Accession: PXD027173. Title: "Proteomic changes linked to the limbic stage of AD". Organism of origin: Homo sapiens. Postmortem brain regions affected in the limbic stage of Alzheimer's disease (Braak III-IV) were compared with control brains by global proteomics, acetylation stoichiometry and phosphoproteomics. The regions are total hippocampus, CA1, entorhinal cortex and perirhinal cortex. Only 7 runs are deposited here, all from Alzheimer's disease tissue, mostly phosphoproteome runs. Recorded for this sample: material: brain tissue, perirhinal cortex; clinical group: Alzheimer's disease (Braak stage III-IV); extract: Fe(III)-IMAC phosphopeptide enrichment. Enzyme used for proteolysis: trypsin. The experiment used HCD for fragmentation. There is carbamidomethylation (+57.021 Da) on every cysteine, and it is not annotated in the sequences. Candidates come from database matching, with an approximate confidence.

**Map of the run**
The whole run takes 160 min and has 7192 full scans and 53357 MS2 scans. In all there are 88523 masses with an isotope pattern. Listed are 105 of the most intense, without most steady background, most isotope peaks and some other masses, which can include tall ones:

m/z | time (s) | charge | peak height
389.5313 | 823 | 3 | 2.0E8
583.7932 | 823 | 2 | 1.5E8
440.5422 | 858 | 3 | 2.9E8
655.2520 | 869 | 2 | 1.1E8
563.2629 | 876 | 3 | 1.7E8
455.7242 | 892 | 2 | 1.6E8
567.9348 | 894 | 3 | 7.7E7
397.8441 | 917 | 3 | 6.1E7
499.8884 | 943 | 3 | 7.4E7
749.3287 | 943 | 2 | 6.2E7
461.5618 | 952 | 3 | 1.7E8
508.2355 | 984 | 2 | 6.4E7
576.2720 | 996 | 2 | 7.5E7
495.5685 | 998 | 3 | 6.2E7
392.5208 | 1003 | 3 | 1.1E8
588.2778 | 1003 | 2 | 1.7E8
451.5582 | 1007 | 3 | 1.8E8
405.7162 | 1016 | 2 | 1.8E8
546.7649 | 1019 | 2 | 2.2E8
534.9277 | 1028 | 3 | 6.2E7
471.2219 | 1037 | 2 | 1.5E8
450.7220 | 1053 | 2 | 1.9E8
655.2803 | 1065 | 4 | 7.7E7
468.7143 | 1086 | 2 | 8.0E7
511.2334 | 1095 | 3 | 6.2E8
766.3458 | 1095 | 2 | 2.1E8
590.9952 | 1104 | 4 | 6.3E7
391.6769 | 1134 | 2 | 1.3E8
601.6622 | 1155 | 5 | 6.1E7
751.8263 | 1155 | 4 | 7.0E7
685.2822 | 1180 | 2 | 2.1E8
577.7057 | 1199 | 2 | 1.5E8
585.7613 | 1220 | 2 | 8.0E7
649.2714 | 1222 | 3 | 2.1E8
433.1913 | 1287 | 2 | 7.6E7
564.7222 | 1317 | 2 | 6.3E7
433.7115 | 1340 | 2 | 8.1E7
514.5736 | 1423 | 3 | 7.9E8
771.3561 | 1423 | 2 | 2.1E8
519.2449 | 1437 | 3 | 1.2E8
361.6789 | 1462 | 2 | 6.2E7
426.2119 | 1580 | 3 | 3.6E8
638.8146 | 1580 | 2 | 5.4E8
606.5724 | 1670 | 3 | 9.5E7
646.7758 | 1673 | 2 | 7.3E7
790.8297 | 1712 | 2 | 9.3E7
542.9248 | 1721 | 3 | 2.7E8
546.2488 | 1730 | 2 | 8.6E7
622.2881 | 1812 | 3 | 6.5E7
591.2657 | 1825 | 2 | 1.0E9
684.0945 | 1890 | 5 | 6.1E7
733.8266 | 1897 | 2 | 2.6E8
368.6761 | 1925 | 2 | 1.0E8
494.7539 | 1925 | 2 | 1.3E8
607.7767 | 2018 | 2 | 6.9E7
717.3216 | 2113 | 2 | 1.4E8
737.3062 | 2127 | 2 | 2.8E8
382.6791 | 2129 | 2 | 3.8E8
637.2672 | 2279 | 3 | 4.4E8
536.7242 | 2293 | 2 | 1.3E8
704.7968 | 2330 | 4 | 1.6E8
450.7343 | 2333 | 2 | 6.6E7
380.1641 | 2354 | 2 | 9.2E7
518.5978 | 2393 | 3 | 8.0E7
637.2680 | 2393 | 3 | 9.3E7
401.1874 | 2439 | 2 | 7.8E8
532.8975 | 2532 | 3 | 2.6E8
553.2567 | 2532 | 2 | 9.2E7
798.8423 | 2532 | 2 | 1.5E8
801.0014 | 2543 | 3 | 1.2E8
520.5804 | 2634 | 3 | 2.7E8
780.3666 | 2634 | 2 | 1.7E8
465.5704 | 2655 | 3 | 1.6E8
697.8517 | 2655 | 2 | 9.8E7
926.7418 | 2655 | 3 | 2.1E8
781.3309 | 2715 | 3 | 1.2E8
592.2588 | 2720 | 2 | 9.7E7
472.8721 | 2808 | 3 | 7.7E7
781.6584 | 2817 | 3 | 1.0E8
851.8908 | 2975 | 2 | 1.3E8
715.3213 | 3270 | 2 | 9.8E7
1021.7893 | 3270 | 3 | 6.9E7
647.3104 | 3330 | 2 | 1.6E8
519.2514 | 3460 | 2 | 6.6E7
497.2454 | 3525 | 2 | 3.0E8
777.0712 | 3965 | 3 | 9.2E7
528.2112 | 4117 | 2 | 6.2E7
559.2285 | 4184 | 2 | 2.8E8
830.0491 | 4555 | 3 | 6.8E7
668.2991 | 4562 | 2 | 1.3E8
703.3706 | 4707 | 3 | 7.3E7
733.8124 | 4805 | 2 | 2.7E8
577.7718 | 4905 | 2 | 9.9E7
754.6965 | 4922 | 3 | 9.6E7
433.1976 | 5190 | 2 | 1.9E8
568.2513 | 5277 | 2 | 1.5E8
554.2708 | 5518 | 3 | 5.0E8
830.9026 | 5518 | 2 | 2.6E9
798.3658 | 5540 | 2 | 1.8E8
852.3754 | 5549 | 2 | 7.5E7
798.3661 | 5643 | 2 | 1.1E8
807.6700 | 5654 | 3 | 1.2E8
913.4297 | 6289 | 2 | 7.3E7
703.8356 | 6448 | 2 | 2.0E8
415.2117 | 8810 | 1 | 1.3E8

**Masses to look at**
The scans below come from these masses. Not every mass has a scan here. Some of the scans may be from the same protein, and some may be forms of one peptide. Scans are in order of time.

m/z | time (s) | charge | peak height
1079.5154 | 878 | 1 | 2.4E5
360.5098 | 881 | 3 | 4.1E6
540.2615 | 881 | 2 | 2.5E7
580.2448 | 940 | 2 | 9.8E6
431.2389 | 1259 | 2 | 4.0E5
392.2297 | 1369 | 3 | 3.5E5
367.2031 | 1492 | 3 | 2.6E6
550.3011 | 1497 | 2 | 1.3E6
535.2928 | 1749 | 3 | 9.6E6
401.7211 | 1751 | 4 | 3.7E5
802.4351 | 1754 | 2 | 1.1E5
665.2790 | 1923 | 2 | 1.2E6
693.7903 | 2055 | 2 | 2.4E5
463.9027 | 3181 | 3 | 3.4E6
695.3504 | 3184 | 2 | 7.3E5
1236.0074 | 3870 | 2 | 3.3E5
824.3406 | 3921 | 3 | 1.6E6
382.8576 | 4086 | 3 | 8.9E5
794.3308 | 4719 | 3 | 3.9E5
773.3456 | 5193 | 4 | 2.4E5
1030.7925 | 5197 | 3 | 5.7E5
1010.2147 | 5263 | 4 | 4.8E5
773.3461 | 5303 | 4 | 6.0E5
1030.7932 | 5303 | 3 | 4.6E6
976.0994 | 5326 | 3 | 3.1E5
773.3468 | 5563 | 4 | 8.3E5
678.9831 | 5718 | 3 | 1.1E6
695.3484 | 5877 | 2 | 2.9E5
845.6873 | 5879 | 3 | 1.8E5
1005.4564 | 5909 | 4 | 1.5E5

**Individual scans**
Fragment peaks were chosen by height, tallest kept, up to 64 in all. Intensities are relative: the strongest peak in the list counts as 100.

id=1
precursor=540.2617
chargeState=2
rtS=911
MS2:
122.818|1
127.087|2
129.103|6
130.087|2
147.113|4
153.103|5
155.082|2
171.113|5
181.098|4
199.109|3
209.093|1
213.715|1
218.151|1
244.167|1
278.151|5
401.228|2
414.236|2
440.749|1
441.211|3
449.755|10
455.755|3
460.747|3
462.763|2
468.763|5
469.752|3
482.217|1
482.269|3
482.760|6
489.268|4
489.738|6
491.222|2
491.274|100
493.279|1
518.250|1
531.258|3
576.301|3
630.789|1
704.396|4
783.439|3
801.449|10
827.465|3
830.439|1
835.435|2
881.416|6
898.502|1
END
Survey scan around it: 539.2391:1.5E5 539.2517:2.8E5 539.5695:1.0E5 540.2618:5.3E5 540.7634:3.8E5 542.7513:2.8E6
Best candidate: T[Phospho]PPKSPSSAK
Confidence: almost certain
Lower-ranked matches: nothing close
Interpreted peaks: {"129.103": "y1-H2O", "130.087": "y1-NH3", "147.113": "y1", "181.098": "b2-H3PO4", "218.151": "y2", "278.151": "b3-H3PO4", "401.228": "y8++", "440.749": "y9-H2O++", "449.755": "y9++", "489.268": "y5", "491.274": "parent-H3PO4++", "493.279": "b5-H3PO4", "531.258": "parent-H2O++", "576.301": "y6", "704.396": "y7", "783.439": "y8-H2O", "801.449": "y8", "835.435": "b9-H3PO4", "898.502": "y9"}

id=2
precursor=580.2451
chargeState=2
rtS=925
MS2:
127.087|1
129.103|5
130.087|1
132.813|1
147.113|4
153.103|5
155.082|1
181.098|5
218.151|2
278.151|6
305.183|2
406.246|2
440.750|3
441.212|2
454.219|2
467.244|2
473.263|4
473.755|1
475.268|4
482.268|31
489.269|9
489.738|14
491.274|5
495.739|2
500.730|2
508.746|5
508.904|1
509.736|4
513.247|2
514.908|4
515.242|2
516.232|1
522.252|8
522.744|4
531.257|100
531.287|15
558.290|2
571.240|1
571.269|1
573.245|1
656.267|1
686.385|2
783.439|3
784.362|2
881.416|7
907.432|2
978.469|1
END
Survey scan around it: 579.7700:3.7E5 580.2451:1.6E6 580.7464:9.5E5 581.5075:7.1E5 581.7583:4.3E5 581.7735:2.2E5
Compared with scan 1, the neutral mass is about 79.97 Da heavier. The peaks in common include scan 1's y1, y2 and y5. Moved by the same mass, divided by the ion's charge: scan 1's y6 to 656.267, y7 to 784.362, y8 to 881.416, y8++ to 441.212, y9 to 978.469.
Best candidate: T[Phospho]PPKS[Phospho]PSSAK
Confidence: almost certain
Lower-ranked matches: nothing close
Interpreted peaks: {"129.103": "y1-H2O", "130.087": "y1-NH3", "147.113": "y1", "181.098": "b2-H3PO4", "218.151": "y2", "278.151": "b3-H3PO4", "305.183": "y3", "406.246": "b4-H3PO4", "440.750": "y9-H3PO4++", "441.212": "y8++", "489.269": "y5", "489.738": "y9++", "531.257": "parent-H3PO4++", "558.290": "y6-H3PO4", "571.240": "parent-H2O++", "573.245": "b5-H3PO4", "656.267": "y6", "686.385": "y7-H3PO4", "783.439": "y8-H3PO4", "784.362": "y7", "881.416": "y8", "978.469": "y9"}

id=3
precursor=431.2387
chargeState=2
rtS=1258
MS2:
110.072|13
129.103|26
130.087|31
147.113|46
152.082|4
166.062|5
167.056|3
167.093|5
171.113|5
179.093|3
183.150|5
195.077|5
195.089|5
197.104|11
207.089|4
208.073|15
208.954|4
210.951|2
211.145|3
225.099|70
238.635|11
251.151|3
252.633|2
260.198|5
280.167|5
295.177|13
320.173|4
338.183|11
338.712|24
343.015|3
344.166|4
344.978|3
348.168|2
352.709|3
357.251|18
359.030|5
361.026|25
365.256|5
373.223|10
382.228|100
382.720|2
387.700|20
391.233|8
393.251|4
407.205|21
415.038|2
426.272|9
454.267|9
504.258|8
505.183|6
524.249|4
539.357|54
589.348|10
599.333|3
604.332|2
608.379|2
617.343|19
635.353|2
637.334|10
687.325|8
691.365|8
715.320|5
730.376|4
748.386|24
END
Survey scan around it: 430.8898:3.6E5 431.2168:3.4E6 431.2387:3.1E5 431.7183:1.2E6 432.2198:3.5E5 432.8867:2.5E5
Best candidate: IGSTENLK
Confidence: almost certain
Lower-ranked matches: nothing close
Interpreted peaks: {"129.103": "y1-H2O", "130.087": "y1-NH3", "147.113": "y1", "171.113": "b2", "260.198": "y2", "604.332": "y5", "691.365": "y6", "730.376": "y7-H2O", "748.386": "y7"}

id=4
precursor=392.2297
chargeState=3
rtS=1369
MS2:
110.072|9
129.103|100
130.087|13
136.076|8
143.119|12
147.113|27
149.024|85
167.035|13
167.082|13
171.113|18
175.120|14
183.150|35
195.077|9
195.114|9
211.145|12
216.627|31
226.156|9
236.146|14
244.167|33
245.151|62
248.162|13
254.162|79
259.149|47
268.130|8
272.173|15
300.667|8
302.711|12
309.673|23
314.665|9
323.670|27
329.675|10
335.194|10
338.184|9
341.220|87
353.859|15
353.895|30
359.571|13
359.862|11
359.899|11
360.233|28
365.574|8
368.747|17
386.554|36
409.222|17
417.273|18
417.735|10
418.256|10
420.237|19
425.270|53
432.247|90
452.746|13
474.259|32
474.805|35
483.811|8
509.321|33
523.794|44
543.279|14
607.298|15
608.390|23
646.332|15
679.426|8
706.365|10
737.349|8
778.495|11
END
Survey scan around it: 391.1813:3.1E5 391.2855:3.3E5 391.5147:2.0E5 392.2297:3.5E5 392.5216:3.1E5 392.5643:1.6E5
Best candidate: KVAVVRT[Phospho]PPK
Confidence: almost certain
Lower-ranked matches: nothing close
Interpreted peaks: {"129.103": "y1-H2O", "130.087": "y1-NH3", "147.113": "y1", "171.113": "y3++", "211.145": "b2-NH3", "226.156": "y2-H2O", "244.167": "y2", "341.220": "y3", "359.571": "parent-H3PO4+++", "368.747": "b7-H3PO4++", "386.554": "parent-NH3+++", "409.222": "b7-NH3++", "417.273": "b8-H3PO4++", "417.735": "b7++", "425.270": "y8-H3PO4++", "474.259": "y8++", "474.805": "y9-H3PO4++", "523.794": "y9++", "679.426": "y6-H3PO4", "778.495": "y7-H3PO4"}

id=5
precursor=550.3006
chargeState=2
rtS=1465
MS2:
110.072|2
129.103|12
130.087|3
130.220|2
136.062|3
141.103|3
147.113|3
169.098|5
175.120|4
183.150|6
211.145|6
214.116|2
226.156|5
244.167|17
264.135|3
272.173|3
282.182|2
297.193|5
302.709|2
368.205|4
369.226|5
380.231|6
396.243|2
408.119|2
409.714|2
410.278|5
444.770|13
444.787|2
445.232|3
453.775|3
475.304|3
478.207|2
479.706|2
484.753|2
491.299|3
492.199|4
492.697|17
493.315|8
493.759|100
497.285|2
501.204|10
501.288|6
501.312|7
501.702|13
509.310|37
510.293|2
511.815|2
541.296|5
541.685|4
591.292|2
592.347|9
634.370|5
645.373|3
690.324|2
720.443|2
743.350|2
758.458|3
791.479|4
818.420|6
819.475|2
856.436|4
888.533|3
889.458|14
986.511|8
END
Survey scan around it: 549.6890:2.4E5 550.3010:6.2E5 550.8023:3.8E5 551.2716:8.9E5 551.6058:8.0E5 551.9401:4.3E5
Best candidate: IPAKT[Phospho]PPAPK
Confidence: almost certain
Lower-ranked matches: nothing close
Interpreted peaks: {"129.103": "y1-H2O", "130.087": "y1-NH3", "141.103": "internal PA-CO", "147.113": "y1", "169.098": "internal PA", "183.150": "a2", "211.145": "b2", "226.156": "y2-H2O", "244.167": "y2", "282.182": "b3", "297.193": "y3-H2O", "396.243": "y8-H3PO4++", "409.714": "y7++", "410.278": "b4", "444.770": "y9-H3PO4++", "445.232": "y8++", "478.207": "internal PAKT[Phospho]", "484.753": "y9-H2O++", "493.315": "b5-H3PO4", "493.759": "y9++", "501.312": "parent-H3PO4++", "509.310": "y5", "541.296": "parent-H2O++", "591.292": "b5", "592.347": "y6-H3PO4", "690.324": "y6", "720.443": "y7-H3PO4", "758.458": "b8-H3PO4", "791.479": "y8-H3PO4", "818.420": "y7", "856.436": "b8", "888.533": "y9-H3PO4", "889.458": "y8", "986.511": "y9"}

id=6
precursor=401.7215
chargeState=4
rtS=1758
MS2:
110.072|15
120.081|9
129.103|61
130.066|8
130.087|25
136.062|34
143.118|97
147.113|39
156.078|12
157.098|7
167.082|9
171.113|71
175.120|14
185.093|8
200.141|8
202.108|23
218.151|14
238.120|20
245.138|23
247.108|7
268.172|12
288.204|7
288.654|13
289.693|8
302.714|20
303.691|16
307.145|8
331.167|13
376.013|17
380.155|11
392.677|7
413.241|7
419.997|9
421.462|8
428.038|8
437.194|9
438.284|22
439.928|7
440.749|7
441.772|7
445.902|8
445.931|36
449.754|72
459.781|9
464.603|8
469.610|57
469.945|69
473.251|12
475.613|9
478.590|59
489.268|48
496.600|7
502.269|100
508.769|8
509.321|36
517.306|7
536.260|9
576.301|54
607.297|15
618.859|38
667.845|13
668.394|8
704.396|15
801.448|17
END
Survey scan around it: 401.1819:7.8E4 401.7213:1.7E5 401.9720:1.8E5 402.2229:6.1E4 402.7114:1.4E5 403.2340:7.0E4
Against scan 2, this peptide measures about 444.38 Da heavier. Shared peaks include scan 2's y1, y2 and y5.
Best candidate: VAVVRT[Phospho]PPKSPSSAK
Confidence: almost certain
Lower-ranked matches: nothing close
Interpreted peaks: {"129.103": "y1-H2O", "130.087": "y1-NH3", "143.118": "a2", "147.113": "y1", "157.098": "internal SP-CO", "167.082": "internal SP-H2O", "171.113": "b2", "185.093": "internal SP", "200.141": "y2-H2O", "218.151": "y2", "245.138": "y5++", "288.654": "y6++", "437.194": "internal VRT[Phospho]", "440.749": "y9-H2O++", "449.754": "y9++", "478.590": "y13+++", "489.268": "y5", "502.269": "y14+++", "536.260": "internal VVRT[Phospho]", "576.301": "y6", "618.859": "y12-H3PO4++", "667.845": "y12++", "668.394": "y13-H3PO4++", "704.396": "y7", "801.448": "y8"}

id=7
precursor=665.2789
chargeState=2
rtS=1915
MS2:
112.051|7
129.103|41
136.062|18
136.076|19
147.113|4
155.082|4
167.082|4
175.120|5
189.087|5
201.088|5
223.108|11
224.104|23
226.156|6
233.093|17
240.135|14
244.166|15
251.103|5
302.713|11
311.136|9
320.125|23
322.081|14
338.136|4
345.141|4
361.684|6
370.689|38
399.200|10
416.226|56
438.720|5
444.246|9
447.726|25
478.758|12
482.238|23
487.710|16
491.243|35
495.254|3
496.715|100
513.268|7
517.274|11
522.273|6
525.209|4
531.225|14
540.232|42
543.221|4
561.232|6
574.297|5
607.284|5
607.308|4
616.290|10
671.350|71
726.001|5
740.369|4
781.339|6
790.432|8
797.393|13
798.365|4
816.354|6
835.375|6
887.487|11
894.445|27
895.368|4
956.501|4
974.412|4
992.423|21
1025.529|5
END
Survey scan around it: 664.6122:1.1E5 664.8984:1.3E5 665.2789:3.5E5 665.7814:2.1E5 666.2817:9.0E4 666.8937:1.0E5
Best candidate: YSSPGS[Phospho]PGTPGSR
Confidence: almost certain
Lower-ranked matches: nothing close
Interpreted peaks: {"136.076": "Imm-Y", "155.082": "internal PG", "175.120": "y1", "223.108": "a2", "233.093": "b2-H2O", "251.103": "b2", "320.125": "b3-H2O", "322.081": "internal PGS[Phospho]", "338.136": "b3", "370.689": "y8-H3PO4++", "399.200": "y4-NH3", "416.226": "y4", "447.726": "y10-H3PO4++", "487.710": "y10-H2O++", "491.243": "y11-H3PO4++", "496.715": "y10++", "517.274": "y5", "531.225": "y11-H2O++", "540.232": "y11++", "561.232": "b6-H3PO4", "574.297": "y6", "616.290": "parent-H3PO4++", "671.350": "y7", "740.369": "y8-H3PO4", "797.393": "y9-H3PO4", "816.354": "b9-H3PO4", "894.445": "y10-H3PO4", "895.368": "y9", "974.412": "y10-H2O", "992.423": "y10"}

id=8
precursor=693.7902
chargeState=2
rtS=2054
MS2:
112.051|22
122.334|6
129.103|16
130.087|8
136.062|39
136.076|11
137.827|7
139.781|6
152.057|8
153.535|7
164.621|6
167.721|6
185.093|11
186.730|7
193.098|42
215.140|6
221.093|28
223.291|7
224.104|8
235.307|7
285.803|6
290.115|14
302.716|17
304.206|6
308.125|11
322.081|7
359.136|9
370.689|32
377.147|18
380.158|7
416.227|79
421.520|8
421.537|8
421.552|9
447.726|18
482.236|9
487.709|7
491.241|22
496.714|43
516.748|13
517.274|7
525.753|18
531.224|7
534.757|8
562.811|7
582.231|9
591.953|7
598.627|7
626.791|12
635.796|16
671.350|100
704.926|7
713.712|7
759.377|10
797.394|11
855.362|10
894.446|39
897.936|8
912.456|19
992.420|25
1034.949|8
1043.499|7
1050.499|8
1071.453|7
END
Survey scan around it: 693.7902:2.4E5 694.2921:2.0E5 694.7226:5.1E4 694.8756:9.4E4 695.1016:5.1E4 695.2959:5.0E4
Against scan 7, this peptide measures about 57.02 Da heavier. Recurring here: that scan's y4, y5, y7, y10 and y10++. Moved by the same mass: that scan's b2 to 308.125 (b3 here).
Best candidate: GYSSPGS[Phospho]PGTPGSR
Confidence: almost certain
Lower-ranked matches: nothing close
Interpreted peaks: {"136.076": "Imm-Y", "185.093": "internal SP", "193.098": "a2", "221.093": "b2", "290.115": "b3-H2O", "308.125": "b3", "322.081": "internal PGS[Phospho]", "370.689": "y8-H3PO4++", "377.147": "b4-H2O", "416.227": "y4", "447.726": "y10-H3PO4++", "487.709": "y10-H2O++", "491.241": "y11-H3PO4++", "496.714": "y10++", "517.274": "y5", "531.224": "b6-H2O", "534.757": "y12-H3PO4++", "671.350": "y7", "797.394": "y9-H3PO4", "894.446": "y10-H3PO4", "992.420": "y10"}

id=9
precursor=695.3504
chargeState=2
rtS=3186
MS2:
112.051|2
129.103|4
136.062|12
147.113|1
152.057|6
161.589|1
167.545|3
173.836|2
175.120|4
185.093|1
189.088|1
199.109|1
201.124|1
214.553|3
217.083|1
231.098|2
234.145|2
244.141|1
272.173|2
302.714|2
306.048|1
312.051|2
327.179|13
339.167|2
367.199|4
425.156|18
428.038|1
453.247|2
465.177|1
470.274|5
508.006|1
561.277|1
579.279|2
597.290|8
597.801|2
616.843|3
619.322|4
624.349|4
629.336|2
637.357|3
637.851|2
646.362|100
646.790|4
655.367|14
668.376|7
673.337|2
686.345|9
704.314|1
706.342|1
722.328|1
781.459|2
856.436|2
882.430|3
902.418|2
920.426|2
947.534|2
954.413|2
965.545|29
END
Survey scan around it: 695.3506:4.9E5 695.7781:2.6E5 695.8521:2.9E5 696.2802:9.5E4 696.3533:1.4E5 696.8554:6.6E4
Best candidate: SRT[Phospho]PSLPTPPTR
Confidence: almost certain
Lower-ranked matches: nothing close
Interpreted peaks: {"175.120": "y1", "185.093": "internal PS", "199.109": "internal PT", "201.124": "internal SL", "244.141": "b2", "327.179": "b3-H3PO4", "425.156": "b3", "453.247": "y4-NH3", "470.274": "y4", "624.349": "b6-H3PO4", "646.362": "parent-H3PO4++", "668.376": "y6", "686.345": "parent-H2O++", "704.314": "b6-H2O", "722.328": "b6", "781.459": "y7", "902.418": "b8-H2O", "920.426": "b8", "947.534": "y9-H2O", "965.545": "y9"}

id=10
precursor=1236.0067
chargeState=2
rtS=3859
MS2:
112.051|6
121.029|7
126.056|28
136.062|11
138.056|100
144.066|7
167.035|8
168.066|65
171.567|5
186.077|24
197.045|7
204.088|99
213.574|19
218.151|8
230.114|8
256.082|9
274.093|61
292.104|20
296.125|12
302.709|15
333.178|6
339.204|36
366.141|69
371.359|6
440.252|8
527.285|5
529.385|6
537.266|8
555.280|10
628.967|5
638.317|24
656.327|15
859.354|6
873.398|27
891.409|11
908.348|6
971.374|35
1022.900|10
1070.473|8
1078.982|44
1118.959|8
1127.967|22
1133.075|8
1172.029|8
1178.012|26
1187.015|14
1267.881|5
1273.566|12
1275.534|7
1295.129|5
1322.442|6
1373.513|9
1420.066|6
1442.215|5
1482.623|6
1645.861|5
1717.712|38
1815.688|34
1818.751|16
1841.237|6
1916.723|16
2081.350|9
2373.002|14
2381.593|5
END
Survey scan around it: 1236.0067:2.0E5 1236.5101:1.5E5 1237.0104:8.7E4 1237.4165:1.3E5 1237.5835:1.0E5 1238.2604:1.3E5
Best candidate: ESPLQTPTEDGSEEPGSETS[Phospho]DAK
Confidence: about even
Lower-ranked matches: ESPLQTPTEDGSEEPGSET[Phospho]SDAK - less likely; ESPLQTPTEDGSEEPGS[Phospho]ETSDAK - less likely
The site of the modification is ambiguous.
Interpreted peaks, taking the likeliest candidate: {"218.151": "y2", "296.125": "b3-H2O", "333.178": "y3", "339.204": "internal PLQ", "440.252": "internal PLQT", "527.285": "a5", "537.266": "b5-H2O", "555.280": "b5", "638.317": "b6-H2O", "656.327": "b6", "859.354": "y17-H3PO4++", "873.398": "y9-H3PO4", "908.348": "y17++", "971.374": "y9", "1022.900": "y19++", "1078.982": "y21-H3PO4++", "1118.959": "y21-H2O++", "1127.967": "y21++", "1187.015": "parent-H3PO4++", "1275.534": "y13-H3PO4", "1373.513": "y13", "1482.623": "b14-H2O", "1717.712": "y17-H3PO4", "1815.688": "y17", "1818.751": "y18-H3PO4", "1916.723": "y18"}

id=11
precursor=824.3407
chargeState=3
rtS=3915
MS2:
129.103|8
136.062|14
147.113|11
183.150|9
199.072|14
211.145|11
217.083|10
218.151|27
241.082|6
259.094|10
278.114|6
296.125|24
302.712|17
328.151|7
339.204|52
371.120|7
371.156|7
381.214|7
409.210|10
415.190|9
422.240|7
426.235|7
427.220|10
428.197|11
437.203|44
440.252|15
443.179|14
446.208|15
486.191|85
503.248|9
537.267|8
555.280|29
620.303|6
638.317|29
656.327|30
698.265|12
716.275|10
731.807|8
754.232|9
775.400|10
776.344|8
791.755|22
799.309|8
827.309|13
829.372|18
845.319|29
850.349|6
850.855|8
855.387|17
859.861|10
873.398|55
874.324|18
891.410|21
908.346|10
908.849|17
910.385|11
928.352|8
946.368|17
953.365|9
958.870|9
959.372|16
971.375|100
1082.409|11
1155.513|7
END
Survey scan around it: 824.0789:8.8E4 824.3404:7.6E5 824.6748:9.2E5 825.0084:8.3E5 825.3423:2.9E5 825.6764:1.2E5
Best candidate: ESPLQTPTEDGSEEPGSETS[Phospho]DAK
Confidence: about even
Lower-ranked matches: ESPLQTPTEDGSEEPGSET[Phospho]SDAK - about even
The site of the modification is ambiguous.
Interpreted peaks, taking the likeliest candidate: {"129.103": "y1-H2O", "147.113": "y1", "183.150": "internal PL-CO", "199.072": "b2-H2O", "211.145": "internal PL", "217.083": "b2", "218.151": "y2", "241.082": "internal EE-H2O", "259.094": "internal EE", "296.125": "b3-H2O", "328.151": "internal PTE", "339.204": "internal PLQ", "371.156": "internal EPGS", "409.210": "b4-H2O", "426.235": "internal SPLQ", "427.220": "b4", "437.203": "y9-H3PO4++", "440.252": "internal PLQT", "443.179": "internal PTED", "486.191": "y9++", "503.248": "y5-H3PO4", "537.267": "b5-H2O", "555.280": "b5", "638.317": "b6-H2O", "656.327": "b6", "776.344": "y8-H3PO4", "873.398": "y9-H3PO4", "874.324": "y8", "908.346": "y17++", "908.849": "y17++ iso1", "953.365": "y9-H2O", "958.870": "y18++", "959.372": "y18++ iso1", "971.375": "y9", "1082.409": "y10-H2O", "1155.513": "b11"}

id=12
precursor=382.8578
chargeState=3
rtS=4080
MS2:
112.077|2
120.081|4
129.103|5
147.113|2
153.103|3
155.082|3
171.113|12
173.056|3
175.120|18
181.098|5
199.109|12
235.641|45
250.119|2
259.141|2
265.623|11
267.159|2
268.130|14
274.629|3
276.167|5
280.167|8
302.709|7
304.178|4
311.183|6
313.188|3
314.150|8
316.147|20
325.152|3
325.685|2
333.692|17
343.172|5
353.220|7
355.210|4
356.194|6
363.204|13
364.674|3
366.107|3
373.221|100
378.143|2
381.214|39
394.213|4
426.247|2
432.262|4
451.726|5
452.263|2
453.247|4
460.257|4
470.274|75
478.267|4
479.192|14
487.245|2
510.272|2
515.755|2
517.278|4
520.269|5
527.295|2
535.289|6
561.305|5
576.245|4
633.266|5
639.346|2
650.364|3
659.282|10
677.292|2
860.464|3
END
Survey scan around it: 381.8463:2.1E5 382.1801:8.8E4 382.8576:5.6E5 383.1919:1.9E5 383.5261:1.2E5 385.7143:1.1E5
Against scan 9, this peptide measures about 243.13 Da lighter. Recurring here: that scan's y1 and y4. Moved by the same mass: scan 9's b6 to 479.192 (b4 here), b8 to 677.292 (b6 here).
Best candidate: TPS[Phospho]LPTPPTR
Confidence: more likely than not
Lower-ranked matches: T[Phospho]PSLPTPPTR - less likely
The site of the modification is ambiguous.
Interpreted peaks, taking the likeliest candidate: {"171.113": "a2", "175.120": "y1", "181.098": "b2-H2O", "199.109": "b2", "235.641": "y4++", "259.141": "y2-NH3", "268.130": "b3-H3PO4", "276.167": "y2", "325.685": "y6-H2O++", "355.210": "y3-H2O", "356.194": "y3-NH3", "366.107": "b3", "373.221": "y3", "378.143": "internal PS[Phospho]L", "381.214": "b4-H3PO4", "452.263": "y4-H2O", "453.247": "y4-NH3", "470.274": "y4", "478.267": "b5-H3PO4", "479.192": "b4", "576.245": "b5", "650.364": "y6-H2O", "659.282": "b6-H2O", "677.292": "b6"}

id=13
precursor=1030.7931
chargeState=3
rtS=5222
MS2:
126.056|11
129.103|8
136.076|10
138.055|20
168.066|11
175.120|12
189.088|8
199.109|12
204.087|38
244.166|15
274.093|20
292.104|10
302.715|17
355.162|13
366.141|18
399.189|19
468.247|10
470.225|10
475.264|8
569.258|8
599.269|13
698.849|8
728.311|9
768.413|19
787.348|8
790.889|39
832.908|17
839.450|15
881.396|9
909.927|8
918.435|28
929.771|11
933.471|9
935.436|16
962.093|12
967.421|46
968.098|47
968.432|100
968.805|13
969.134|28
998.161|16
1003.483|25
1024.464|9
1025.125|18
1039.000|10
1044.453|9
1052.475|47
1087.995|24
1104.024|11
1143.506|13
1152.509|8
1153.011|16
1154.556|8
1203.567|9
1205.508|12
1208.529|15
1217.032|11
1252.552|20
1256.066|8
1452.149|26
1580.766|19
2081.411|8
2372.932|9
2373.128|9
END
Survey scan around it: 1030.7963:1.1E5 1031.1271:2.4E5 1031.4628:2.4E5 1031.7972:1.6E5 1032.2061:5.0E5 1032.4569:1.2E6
Best candidate: STPTAEAEEAGIGDT[Phospho]PSLEDEAAGHVTQAR
Confidence: almost certain
Lower-ranked matches: nothing close
Interpreted peaks: {"175.120": "y1", "189.088": "b2", "199.109": "internal TP", "399.189": "internal PTAE", "470.225": "internal PTAEA", "475.264": "y4", "569.258": "b6-H2O", "599.269": "internal PTAEAE", "698.849": "y13++", "768.413": "y7", "787.348": "b8", "790.889": "y15++", "839.450": "y8", "881.396": "y16++", "918.435": "y18-H3PO4++", "967.421": "y18++", "968.098": "y28+++", "968.432": "y28+++ iso1", "1003.483": "y20-H3PO4++", "1025.125": "parent-NH3+++", "1039.000": "y21-H3PO4++", "1044.453": "b11", "1052.475": "y20++", "1087.995": "y21++", "1143.506": "y22-H2O++", "1152.509": "y22++", "1153.011": "y22++ iso1", "1154.556": "y11", "1203.567": "y24-H3PO4++", "1208.529": "y23-NH3++", "1217.032": "y23++", "1252.552": "y24++", "1580.766": "y15"}

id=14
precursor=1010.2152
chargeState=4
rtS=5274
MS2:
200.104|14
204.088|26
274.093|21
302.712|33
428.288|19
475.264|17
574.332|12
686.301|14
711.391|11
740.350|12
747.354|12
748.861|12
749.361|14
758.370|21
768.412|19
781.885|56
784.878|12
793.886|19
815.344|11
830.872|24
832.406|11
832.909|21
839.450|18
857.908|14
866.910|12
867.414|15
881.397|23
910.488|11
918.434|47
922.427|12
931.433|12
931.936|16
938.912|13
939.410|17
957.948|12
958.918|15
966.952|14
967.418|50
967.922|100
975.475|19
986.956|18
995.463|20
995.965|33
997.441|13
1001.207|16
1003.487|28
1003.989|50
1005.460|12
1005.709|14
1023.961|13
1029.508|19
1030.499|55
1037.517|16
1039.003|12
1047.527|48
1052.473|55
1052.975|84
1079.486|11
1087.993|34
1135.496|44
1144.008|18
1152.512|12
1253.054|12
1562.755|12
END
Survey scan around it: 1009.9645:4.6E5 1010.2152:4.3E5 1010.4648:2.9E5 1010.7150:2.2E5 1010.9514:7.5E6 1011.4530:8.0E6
Best candidate: QAAAQPHTEIPEGTTAEEAGIGDTPS[Phospho]LEDEAAGHVTQAR at M+2
Confidence: highly likely
Lower-ranked matches: nothing close
Interpreted peaks: {"200.104": "b2", "475.264": "y4", "574.332": "y5", "711.391": "y6", "768.412": "y7", "781.885": "y15-H3PO4++", "830.872": "y15++", "832.406": "y16-H3PO4++", "832.909": "y16-H3PO4++ iso1", "839.450": "y8", "857.908": "b17-H2O++", "866.910": "b17++", "867.414": "b17++ iso1", "881.397": "y16++", "910.488": "y9", "918.434": "y18-H3PO4++", "922.427": "b18-H2O++", "931.433": "b18++", "931.936": "b18++ iso1", "938.912": "y17++", "939.410": "y17++ iso1", "957.948": "b19-H2O++", "966.952": "b19++", "967.418": "y18++", "967.922": "y18++ iso1", "986.956": "b20-NH3++", "995.463": "b20++", "995.965": "b20++ iso1", "1003.487": "y20-H3PO4++", "1003.989": "y20-H3PO4++ iso1", "1005.460": "parent-NH3++++", "1005.709": "parent-NH3++++ iso1", "1023.961": "y19++", "1029.508": "b10-H2O", "1030.499": "b10-NH3", "1039.003": "y21-H3PO4++", "1047.527": "b10", "1052.473": "y20++", "1052.975": "y20++ iso1", "1079.486": "y21-NH3++", "1087.993": "y21++", "1144.008": "y22-NH3++", "1152.512": "y22++", "1562.755": "y15-H3PO4"}

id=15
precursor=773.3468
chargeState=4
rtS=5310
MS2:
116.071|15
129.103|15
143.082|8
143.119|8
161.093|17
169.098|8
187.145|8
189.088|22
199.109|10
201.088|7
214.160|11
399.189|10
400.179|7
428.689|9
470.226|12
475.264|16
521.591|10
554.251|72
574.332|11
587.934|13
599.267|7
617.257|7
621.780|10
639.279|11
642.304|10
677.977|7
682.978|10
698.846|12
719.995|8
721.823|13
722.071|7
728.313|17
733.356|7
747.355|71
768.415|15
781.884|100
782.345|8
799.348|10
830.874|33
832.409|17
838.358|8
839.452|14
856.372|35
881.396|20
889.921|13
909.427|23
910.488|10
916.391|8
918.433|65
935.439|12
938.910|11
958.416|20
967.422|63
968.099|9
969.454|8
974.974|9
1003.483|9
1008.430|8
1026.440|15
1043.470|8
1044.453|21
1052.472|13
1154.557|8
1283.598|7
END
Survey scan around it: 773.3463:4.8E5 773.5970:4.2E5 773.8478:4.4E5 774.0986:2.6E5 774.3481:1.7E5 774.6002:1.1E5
The same neutral mass as scan 13, at another charge. A modification may sit on another residue here, which would move the fragments between the two sites. The peaks in common include that scan's y7, y8, y11, y13++, y16++, y18++, y20++ and y28+++.
Best candidate: STPTAEAEEAGIGDTPS[Phospho]LEDEAAGHVTQAR
Confidence: almost certain
Lower-ranked matches: nothing close
Interpreted peaks: {"143.082": "internal AA", "161.093": "a2", "189.088": "b2", "199.109": "internal TP", "201.088": "internal AE", "399.189": "internal PTAE", "470.226": "internal PTAEA", "475.264": "y4", "554.251": "y15+++", "574.332": "y5", "587.934": "y16+++", "599.267": "internal PTAEAE", "642.304": "y12++", "682.978": "y19+++", "698.846": "y13++", "733.356": "y14-H3PO4++", "768.415": "y7", "781.884": "y15-H3PO4++", "782.345": "y14++", "830.874": "y15++", "832.409": "y16-H3PO4++", "839.452": "y8", "881.396": "y16++", "889.921": "y17-H3PO4++", "910.488": "y9", "916.391": "b9", "918.433": "y18-H3PO4++", "938.910": "y17++", "958.416": "y18-H2O++", "967.422": "y18++", "968.099": "y28+++", "974.974": "y19-H3PO4++", "1003.483": "y20-H3PO4++", "1026.440": "b11-H2O", "1043.470": "y20-H2O++", "1044.453": "b11", "1052.472": "y20++", "1154.557": "y11", "1283.598": "y12"}

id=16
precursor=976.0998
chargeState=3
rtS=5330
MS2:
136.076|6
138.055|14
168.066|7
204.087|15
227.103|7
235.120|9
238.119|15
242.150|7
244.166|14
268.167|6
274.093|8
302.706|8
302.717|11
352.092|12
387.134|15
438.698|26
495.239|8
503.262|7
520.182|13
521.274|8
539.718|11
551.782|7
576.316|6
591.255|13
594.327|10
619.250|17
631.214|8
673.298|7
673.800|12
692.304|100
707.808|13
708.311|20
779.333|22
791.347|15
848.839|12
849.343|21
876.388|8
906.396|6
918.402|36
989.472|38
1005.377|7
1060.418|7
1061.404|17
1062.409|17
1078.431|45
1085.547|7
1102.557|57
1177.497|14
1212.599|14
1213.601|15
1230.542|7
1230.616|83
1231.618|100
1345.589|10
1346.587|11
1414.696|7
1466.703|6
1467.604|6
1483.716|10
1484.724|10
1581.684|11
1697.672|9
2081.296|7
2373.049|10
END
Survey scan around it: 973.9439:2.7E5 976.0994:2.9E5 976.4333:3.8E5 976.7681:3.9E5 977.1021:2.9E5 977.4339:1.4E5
Best candidate: HPTPGSSDPLIQPSS[Phospho]PAVCPEPPSS[Phospho]PK
Confidence: more likely than not
Lower-ranked matches: HPTPGSSDPLIQPSS[Phospho]PAVCPEPPS[Phospho]SPK - less likely
The site of the modification is ambiguous.
Interpreted peaks, taking the likeliest candidate: {"227.103": "internal PE", "235.120": "b2", "242.150": "internal IQ", "244.166": "y2", "268.167": "internal PAV", "352.092": "internal PSS[Phospho]", "387.134": "internal CPE", "438.698": "b9++", "495.239": "b10++", "520.182": "internal PSS[Phospho]PA", "539.718": "y9++", "551.782": "b11++", "594.327": "y6-H3PO4", "619.250": "internal PSS[Phospho]PAV", "673.298": "y12++", "692.304": "y6", "707.808": "y13-H3PO4++", "708.311": "y13-H3PO4++ iso1", "779.333": "b8", "791.347": "b15++", "848.839": "y15++", "849.343": "y15++ iso1", "876.388": "b9", "918.402": "y8", "989.472": "b10", "1060.418": "y9-H2O", "1061.404": "y9-NH3", "1062.409": "y9-NH3 iso1", "1078.431": "y9", "1102.557": "b11", "1177.497": "y10", "1212.599": "b12-H2O", "1213.601": "b12-H2O iso1", "1230.616": "b12", "1231.618": "b12 iso1", "1345.589": "y12", "1346.587": "y25++", "1414.696": "b14", "1483.716": "b15-H3PO4", "1484.724": "b15-H3PO4 iso1"}

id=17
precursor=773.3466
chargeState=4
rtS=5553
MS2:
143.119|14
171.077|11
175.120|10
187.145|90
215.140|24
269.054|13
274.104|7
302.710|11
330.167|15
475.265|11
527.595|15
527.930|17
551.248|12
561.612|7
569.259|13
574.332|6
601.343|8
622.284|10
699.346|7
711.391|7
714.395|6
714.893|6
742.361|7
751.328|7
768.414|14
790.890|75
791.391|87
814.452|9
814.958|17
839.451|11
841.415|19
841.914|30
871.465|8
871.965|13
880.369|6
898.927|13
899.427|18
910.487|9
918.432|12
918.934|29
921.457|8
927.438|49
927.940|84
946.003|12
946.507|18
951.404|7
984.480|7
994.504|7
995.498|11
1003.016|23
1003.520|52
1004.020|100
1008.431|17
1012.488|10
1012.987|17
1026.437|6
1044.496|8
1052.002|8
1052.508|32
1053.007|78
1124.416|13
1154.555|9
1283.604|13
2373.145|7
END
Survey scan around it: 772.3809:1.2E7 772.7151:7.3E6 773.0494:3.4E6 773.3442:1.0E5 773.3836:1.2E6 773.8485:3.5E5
The same neutral mass as scan 13, at another charge, but 6 min later. A modification may sit on another residue here, which would move the fragments between the two sites. Recurring here: that scan's y1, y4, y7, y8, y11 and y15++.
Best candidate: ST[Phospho]PTAEAEEAGIGDTPSLEDEAAGHVTQAR
Confidence: about even
Lower-ranked matches: S[Phospho]TPTAEAEEAGIGDTPSLEDEAAGHVTQAR - about even
The site of the modification is ambiguous.
Interpreted peaks, taking the likeliest candidate: {"171.077": "b2-H3PO4", "175.120": "y1", "269.054": "b2", "274.104": "internal GDT", "330.167": "internal SLE", "475.265": "y4", "527.595": "y15+++", "527.930": "y15+++ iso1", "569.259": "b6-H3PO4", "574.332": "y5", "711.391": "y6", "742.361": "y14++", "768.414": "y7", "790.890": "y15++", "791.391": "y15++ iso1", "839.451": "y8", "841.415": "y16++", "841.914": "y16++ iso1", "898.927": "y17++", "899.427": "y17++ iso1", "910.487": "y9", "918.432": "y18-H2O++", "927.438": "y18++", "927.940": "y18++ iso1", "1012.488": "y20++", "1012.987": "y20++ iso1", "1026.437": "b11-H3PO4", "1124.416": "b11", "1154.555": "y11", "1283.604": "y12"}

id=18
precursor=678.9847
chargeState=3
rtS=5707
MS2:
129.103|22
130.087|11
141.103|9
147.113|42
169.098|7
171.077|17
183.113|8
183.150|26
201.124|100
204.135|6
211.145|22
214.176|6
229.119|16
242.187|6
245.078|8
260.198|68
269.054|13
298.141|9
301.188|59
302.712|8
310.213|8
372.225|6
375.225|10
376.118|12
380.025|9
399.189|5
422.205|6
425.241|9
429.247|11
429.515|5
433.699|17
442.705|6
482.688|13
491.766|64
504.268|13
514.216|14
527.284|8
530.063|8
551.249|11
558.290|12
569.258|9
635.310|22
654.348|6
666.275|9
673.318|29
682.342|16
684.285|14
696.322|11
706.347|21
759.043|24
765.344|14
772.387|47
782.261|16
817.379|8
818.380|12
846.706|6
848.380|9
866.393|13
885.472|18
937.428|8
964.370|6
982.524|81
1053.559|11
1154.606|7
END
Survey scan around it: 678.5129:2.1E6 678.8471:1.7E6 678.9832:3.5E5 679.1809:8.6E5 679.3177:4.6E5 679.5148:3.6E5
Best candidate: ST[Phospho]PTAEDVTAPLVDEGAPGK
Confidence: more likely than not
Lower-ranked matches: S[Phospho]TPTAEDVTAPLVDEGAPGK - less likely
The site of the modification is ambiguous.
Interpreted peaks, taking the likeliest candidate: {"129.103": "y1-H2O", "130.087": "y1-NH3", "141.103": "internal AP-CO", "147.113": "y1", "169.098": "internal AP", "171.077": "b2-H3PO4", "183.113": "internal VT-H2O", "183.150": "internal PL-CO", "201.124": "internal VT", "204.135": "y2", "211.145": "internal PL", "245.078": "internal ED", "269.054": "b2", "301.188": "y3", "310.213": "internal PLV", "372.225": "y4", "399.189": "internal PTAE", "425.241": "internal PLVD", "429.247": "y5", "491.766": "y10++", "514.216": "internal PTAED", "527.284": "y11++", "558.290": "y6", "569.258": "b6-H3PO4", "673.318": "y7", "684.285": "b7-H3PO4", "772.387": "y8", "782.261": "b7", "885.472": "y9", "964.370": "b9-H2O", "982.524": "y10", "1053.559": "y11", "1154.606": "y12"}

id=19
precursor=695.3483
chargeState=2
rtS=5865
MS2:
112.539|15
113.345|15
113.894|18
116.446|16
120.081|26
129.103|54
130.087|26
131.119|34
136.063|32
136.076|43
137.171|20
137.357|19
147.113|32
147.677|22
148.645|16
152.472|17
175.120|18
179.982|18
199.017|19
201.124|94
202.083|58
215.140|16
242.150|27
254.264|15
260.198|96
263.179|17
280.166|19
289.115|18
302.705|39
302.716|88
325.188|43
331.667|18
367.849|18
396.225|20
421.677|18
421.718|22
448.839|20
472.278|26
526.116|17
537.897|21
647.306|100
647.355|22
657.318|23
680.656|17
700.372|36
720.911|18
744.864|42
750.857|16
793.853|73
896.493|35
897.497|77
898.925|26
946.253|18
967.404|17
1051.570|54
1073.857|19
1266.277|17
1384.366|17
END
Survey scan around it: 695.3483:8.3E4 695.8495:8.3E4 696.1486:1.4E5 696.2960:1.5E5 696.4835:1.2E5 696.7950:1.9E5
Best candidate: LQT[Phospho]APVPMPDLK
Confidence: almost certain
Lower-ranked matches: nothing close
Interpreted peaks: {"129.103": "y1-H2O", "130.087": "y1-NH3", "147.113": "y1", "242.150": "b2", "260.198": "y2", "325.188": "b3-H3PO4", "396.225": "b4-H3PO4", "472.278": "y4", "700.372": "y6", "896.493": "y8"}

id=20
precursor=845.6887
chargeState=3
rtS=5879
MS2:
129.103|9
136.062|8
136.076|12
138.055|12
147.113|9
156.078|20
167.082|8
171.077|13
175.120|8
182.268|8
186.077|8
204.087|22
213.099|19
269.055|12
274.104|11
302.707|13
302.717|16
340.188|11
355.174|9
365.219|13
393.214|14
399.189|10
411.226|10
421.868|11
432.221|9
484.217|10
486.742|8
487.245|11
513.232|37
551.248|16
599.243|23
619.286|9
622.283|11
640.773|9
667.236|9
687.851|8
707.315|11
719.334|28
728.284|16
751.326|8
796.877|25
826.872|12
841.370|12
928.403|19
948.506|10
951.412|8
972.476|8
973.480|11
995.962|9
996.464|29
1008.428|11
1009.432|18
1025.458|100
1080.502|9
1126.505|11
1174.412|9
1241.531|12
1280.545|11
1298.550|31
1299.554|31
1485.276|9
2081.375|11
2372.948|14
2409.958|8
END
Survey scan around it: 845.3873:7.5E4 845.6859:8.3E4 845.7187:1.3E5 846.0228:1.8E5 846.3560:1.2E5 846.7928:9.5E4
Against scan 13, the neutral mass is about 555.31 Da lighter. Moved by the same mass, divided by the ion's charge: scan 13's y7 to 213.099 (y2 here), y11 to 599.243 (y6 here), y15 to 1025.458 (y10 here), y15++ to 513.232 (y10++ here).
Best candidate: ST[Phospho]PTAEAEEAGIGDTPSLEDEAAGH
Confidence: more likely than not
Lower-ranked matches: S[Phospho]TPTAEAEEAGIGDTPSLEDEAAGH - less likely
The site of the modification is ambiguous.
Interpreted peaks, taking the likeliest candidate: {"156.078": "y1", "171.077": "b2-H3PO4", "213.099": "y2", "269.055": "b2", "274.104": "internal GDT", "355.174": "y4", "399.189": "internal PTAE", "484.217": "y5", "513.232": "y10++", "599.243": "y6", "640.773": "y13-H2O++", "667.236": "b6", "728.284": "y7", "841.370": "y8", "928.403": "y9", "1025.458": "y10", "1126.505": "y11", "1241.531": "y12", "1280.545": "y13-H2O", "1298.550": "y13", "1299.554": "y13 iso1"}

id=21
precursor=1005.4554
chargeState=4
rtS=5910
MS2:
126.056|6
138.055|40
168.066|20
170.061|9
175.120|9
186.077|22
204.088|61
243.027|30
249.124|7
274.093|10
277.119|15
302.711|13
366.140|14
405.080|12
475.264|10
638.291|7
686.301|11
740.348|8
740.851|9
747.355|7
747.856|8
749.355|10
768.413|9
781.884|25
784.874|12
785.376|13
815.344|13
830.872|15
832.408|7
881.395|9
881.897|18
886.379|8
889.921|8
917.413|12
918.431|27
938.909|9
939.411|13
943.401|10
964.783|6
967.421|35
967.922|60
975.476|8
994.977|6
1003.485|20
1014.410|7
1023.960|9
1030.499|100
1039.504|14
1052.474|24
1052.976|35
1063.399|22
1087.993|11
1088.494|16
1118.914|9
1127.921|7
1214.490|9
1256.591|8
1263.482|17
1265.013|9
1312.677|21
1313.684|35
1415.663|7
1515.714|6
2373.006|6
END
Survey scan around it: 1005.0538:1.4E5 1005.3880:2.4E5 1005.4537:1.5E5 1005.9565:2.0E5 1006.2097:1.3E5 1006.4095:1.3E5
Best candidate: [Gln->pyro-Glu]-QAAAQPHTEIPEGTTAEEAGIGDTPS[Phospho]LEDEAAGHVTQAR
Confidence: highly likely
Lower-ranked matches: nothing close
Interpreted peaks: {"175.120": "y1", "475.264": "y4", "749.355": "b15-H2O++", "768.413": "y7", "781.884": "y15-H3PO4++", "784.874": "b16-H2O++", "785.376": "b16-H2O++ iso1", "830.872": "y15++", "832.408": "y16-H3PO4++", "881.395": "y16++", "881.897": "y16++ iso1", "889.921": "y17-H3PO4++", "917.413": "b9", "918.431": "y18-H3PO4++", "938.909": "y17++", "939.411": "y17++ iso1", "967.421": "y18++", "967.922": "y18++ iso1", "1003.485": "y20-H3PO4++", "1023.960": "y19++", "1030.499": "b10", "1052.474": "y20++", "1052.976": "y20++ iso1", "1087.993": "y21++", "1088.494": "y21++ iso1", "1256.591": "b12", "1515.714": "b15"}

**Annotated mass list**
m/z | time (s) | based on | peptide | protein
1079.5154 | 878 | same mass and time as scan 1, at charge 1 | T[Phospho]PPKSPSSAK | MAPT
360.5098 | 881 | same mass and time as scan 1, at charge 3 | T[Phospho]PPKSPSSAK | MAPT
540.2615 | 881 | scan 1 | T[Phospho]PPKSPSSAK | MAPT
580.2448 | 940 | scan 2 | T[Phospho]PPKS[Phospho]PSSAK | MAPT
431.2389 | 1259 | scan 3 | IGSTENLK | MAPT
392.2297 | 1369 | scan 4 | KVAVVRT[Phospho]PPK | MAPT
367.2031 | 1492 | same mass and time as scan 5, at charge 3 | IPAKT[Phospho]PPAPK | MAPT
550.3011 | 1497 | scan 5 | IPAKT[Phospho]PPAPK | MAPT
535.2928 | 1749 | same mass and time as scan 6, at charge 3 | VAVVRT[Phospho]PPKSPSSAK | MAPT
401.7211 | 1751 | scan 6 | VAVVRT[Phospho]PPKSPSSAK | MAPT
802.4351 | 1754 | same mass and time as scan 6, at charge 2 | VAVVRT[Phospho]PPKSPSSAK | MAPT
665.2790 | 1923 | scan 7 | YSSPGS[Phospho]PGTPGSR | MAPT
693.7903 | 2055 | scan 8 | GYSSPGS[Phospho]PGTPGSR | MAPT
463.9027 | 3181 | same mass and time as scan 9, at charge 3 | SRT[Phospho]PSLPTPPTR | MAPT
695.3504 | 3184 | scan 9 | SRT[Phospho]PSLPTPPTR | MAPT
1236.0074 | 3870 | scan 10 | ESPLQTPTEDGSEEPGSETS[Phospho]DAK (site uncertain) | MAPT
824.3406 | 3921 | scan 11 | ESPLQTPTEDGSEEPGSETS[Phospho]DAK (site uncertain) | MAPT
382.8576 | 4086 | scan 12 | TPS[Phospho]LPTPPTR (site uncertain) | MAPT
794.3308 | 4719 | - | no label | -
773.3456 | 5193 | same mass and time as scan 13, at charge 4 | STPTAEAEEAGIGDT[Phospho]PSLEDEAAGHVTQAR | a variant or close relative of MAPT
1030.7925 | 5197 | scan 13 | STPTAEAEEAGIGDT[Phospho]PSLEDEAAGHVTQAR | a variant or close relative of MAPT
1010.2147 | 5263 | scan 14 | QAAAQPHTEIPEGTTAEEAGIGDTPS[Phospho]LEDEAAGHVTQAR at M+2 | a variant or close relative of MAPT
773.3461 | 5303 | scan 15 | STPTAEAEEAGIGDTPS[Phospho]LEDEAAGHVTQAR | a variant or close relative of MAPT
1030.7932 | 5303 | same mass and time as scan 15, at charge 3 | STPTAEAEEAGIGDTPS[Phospho]LEDEAAGHVTQAR | a variant or close relative of MAPT
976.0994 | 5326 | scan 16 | HPTPGSSDPLIQPSS[Phospho]PAVCPEPPSS[Phospho]PK (site uncertain) | MAPT
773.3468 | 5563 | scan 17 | ST[Phospho]PTAEAEEAGIGDTPSLEDEAAGHVTQAR (site uncertain) | a variant or close relative of MAPT
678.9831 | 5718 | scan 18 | ST[Phospho]PTAEDVTAPLVDEGAPGK (site uncertain) | MAPT
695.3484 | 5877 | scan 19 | LQT[Phospho]APVPMPDLK | MAPT
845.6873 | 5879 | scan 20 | ST[Phospho]PTAEAEEAGIGDTPSLEDEAAGH (site uncertain) | a variant or close relative of MAPT
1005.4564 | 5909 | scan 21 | [Gln->pyro-Glu]-QAAAQPHTEIPEGTTAEEAGIGDTPS[Phospho]LEDEAAGHVTQAR | a variant or close relative of MAPT

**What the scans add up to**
- Scans 1, 2, 3, 4, 5, 6, 7, 8, 9, 10, 11, 12, 13, 14, 15, 16, 17, 18, 19, 20 and 21: 16 peptides of Microtubule-associated protein tau (MAPT, P10636) or of its close relatives.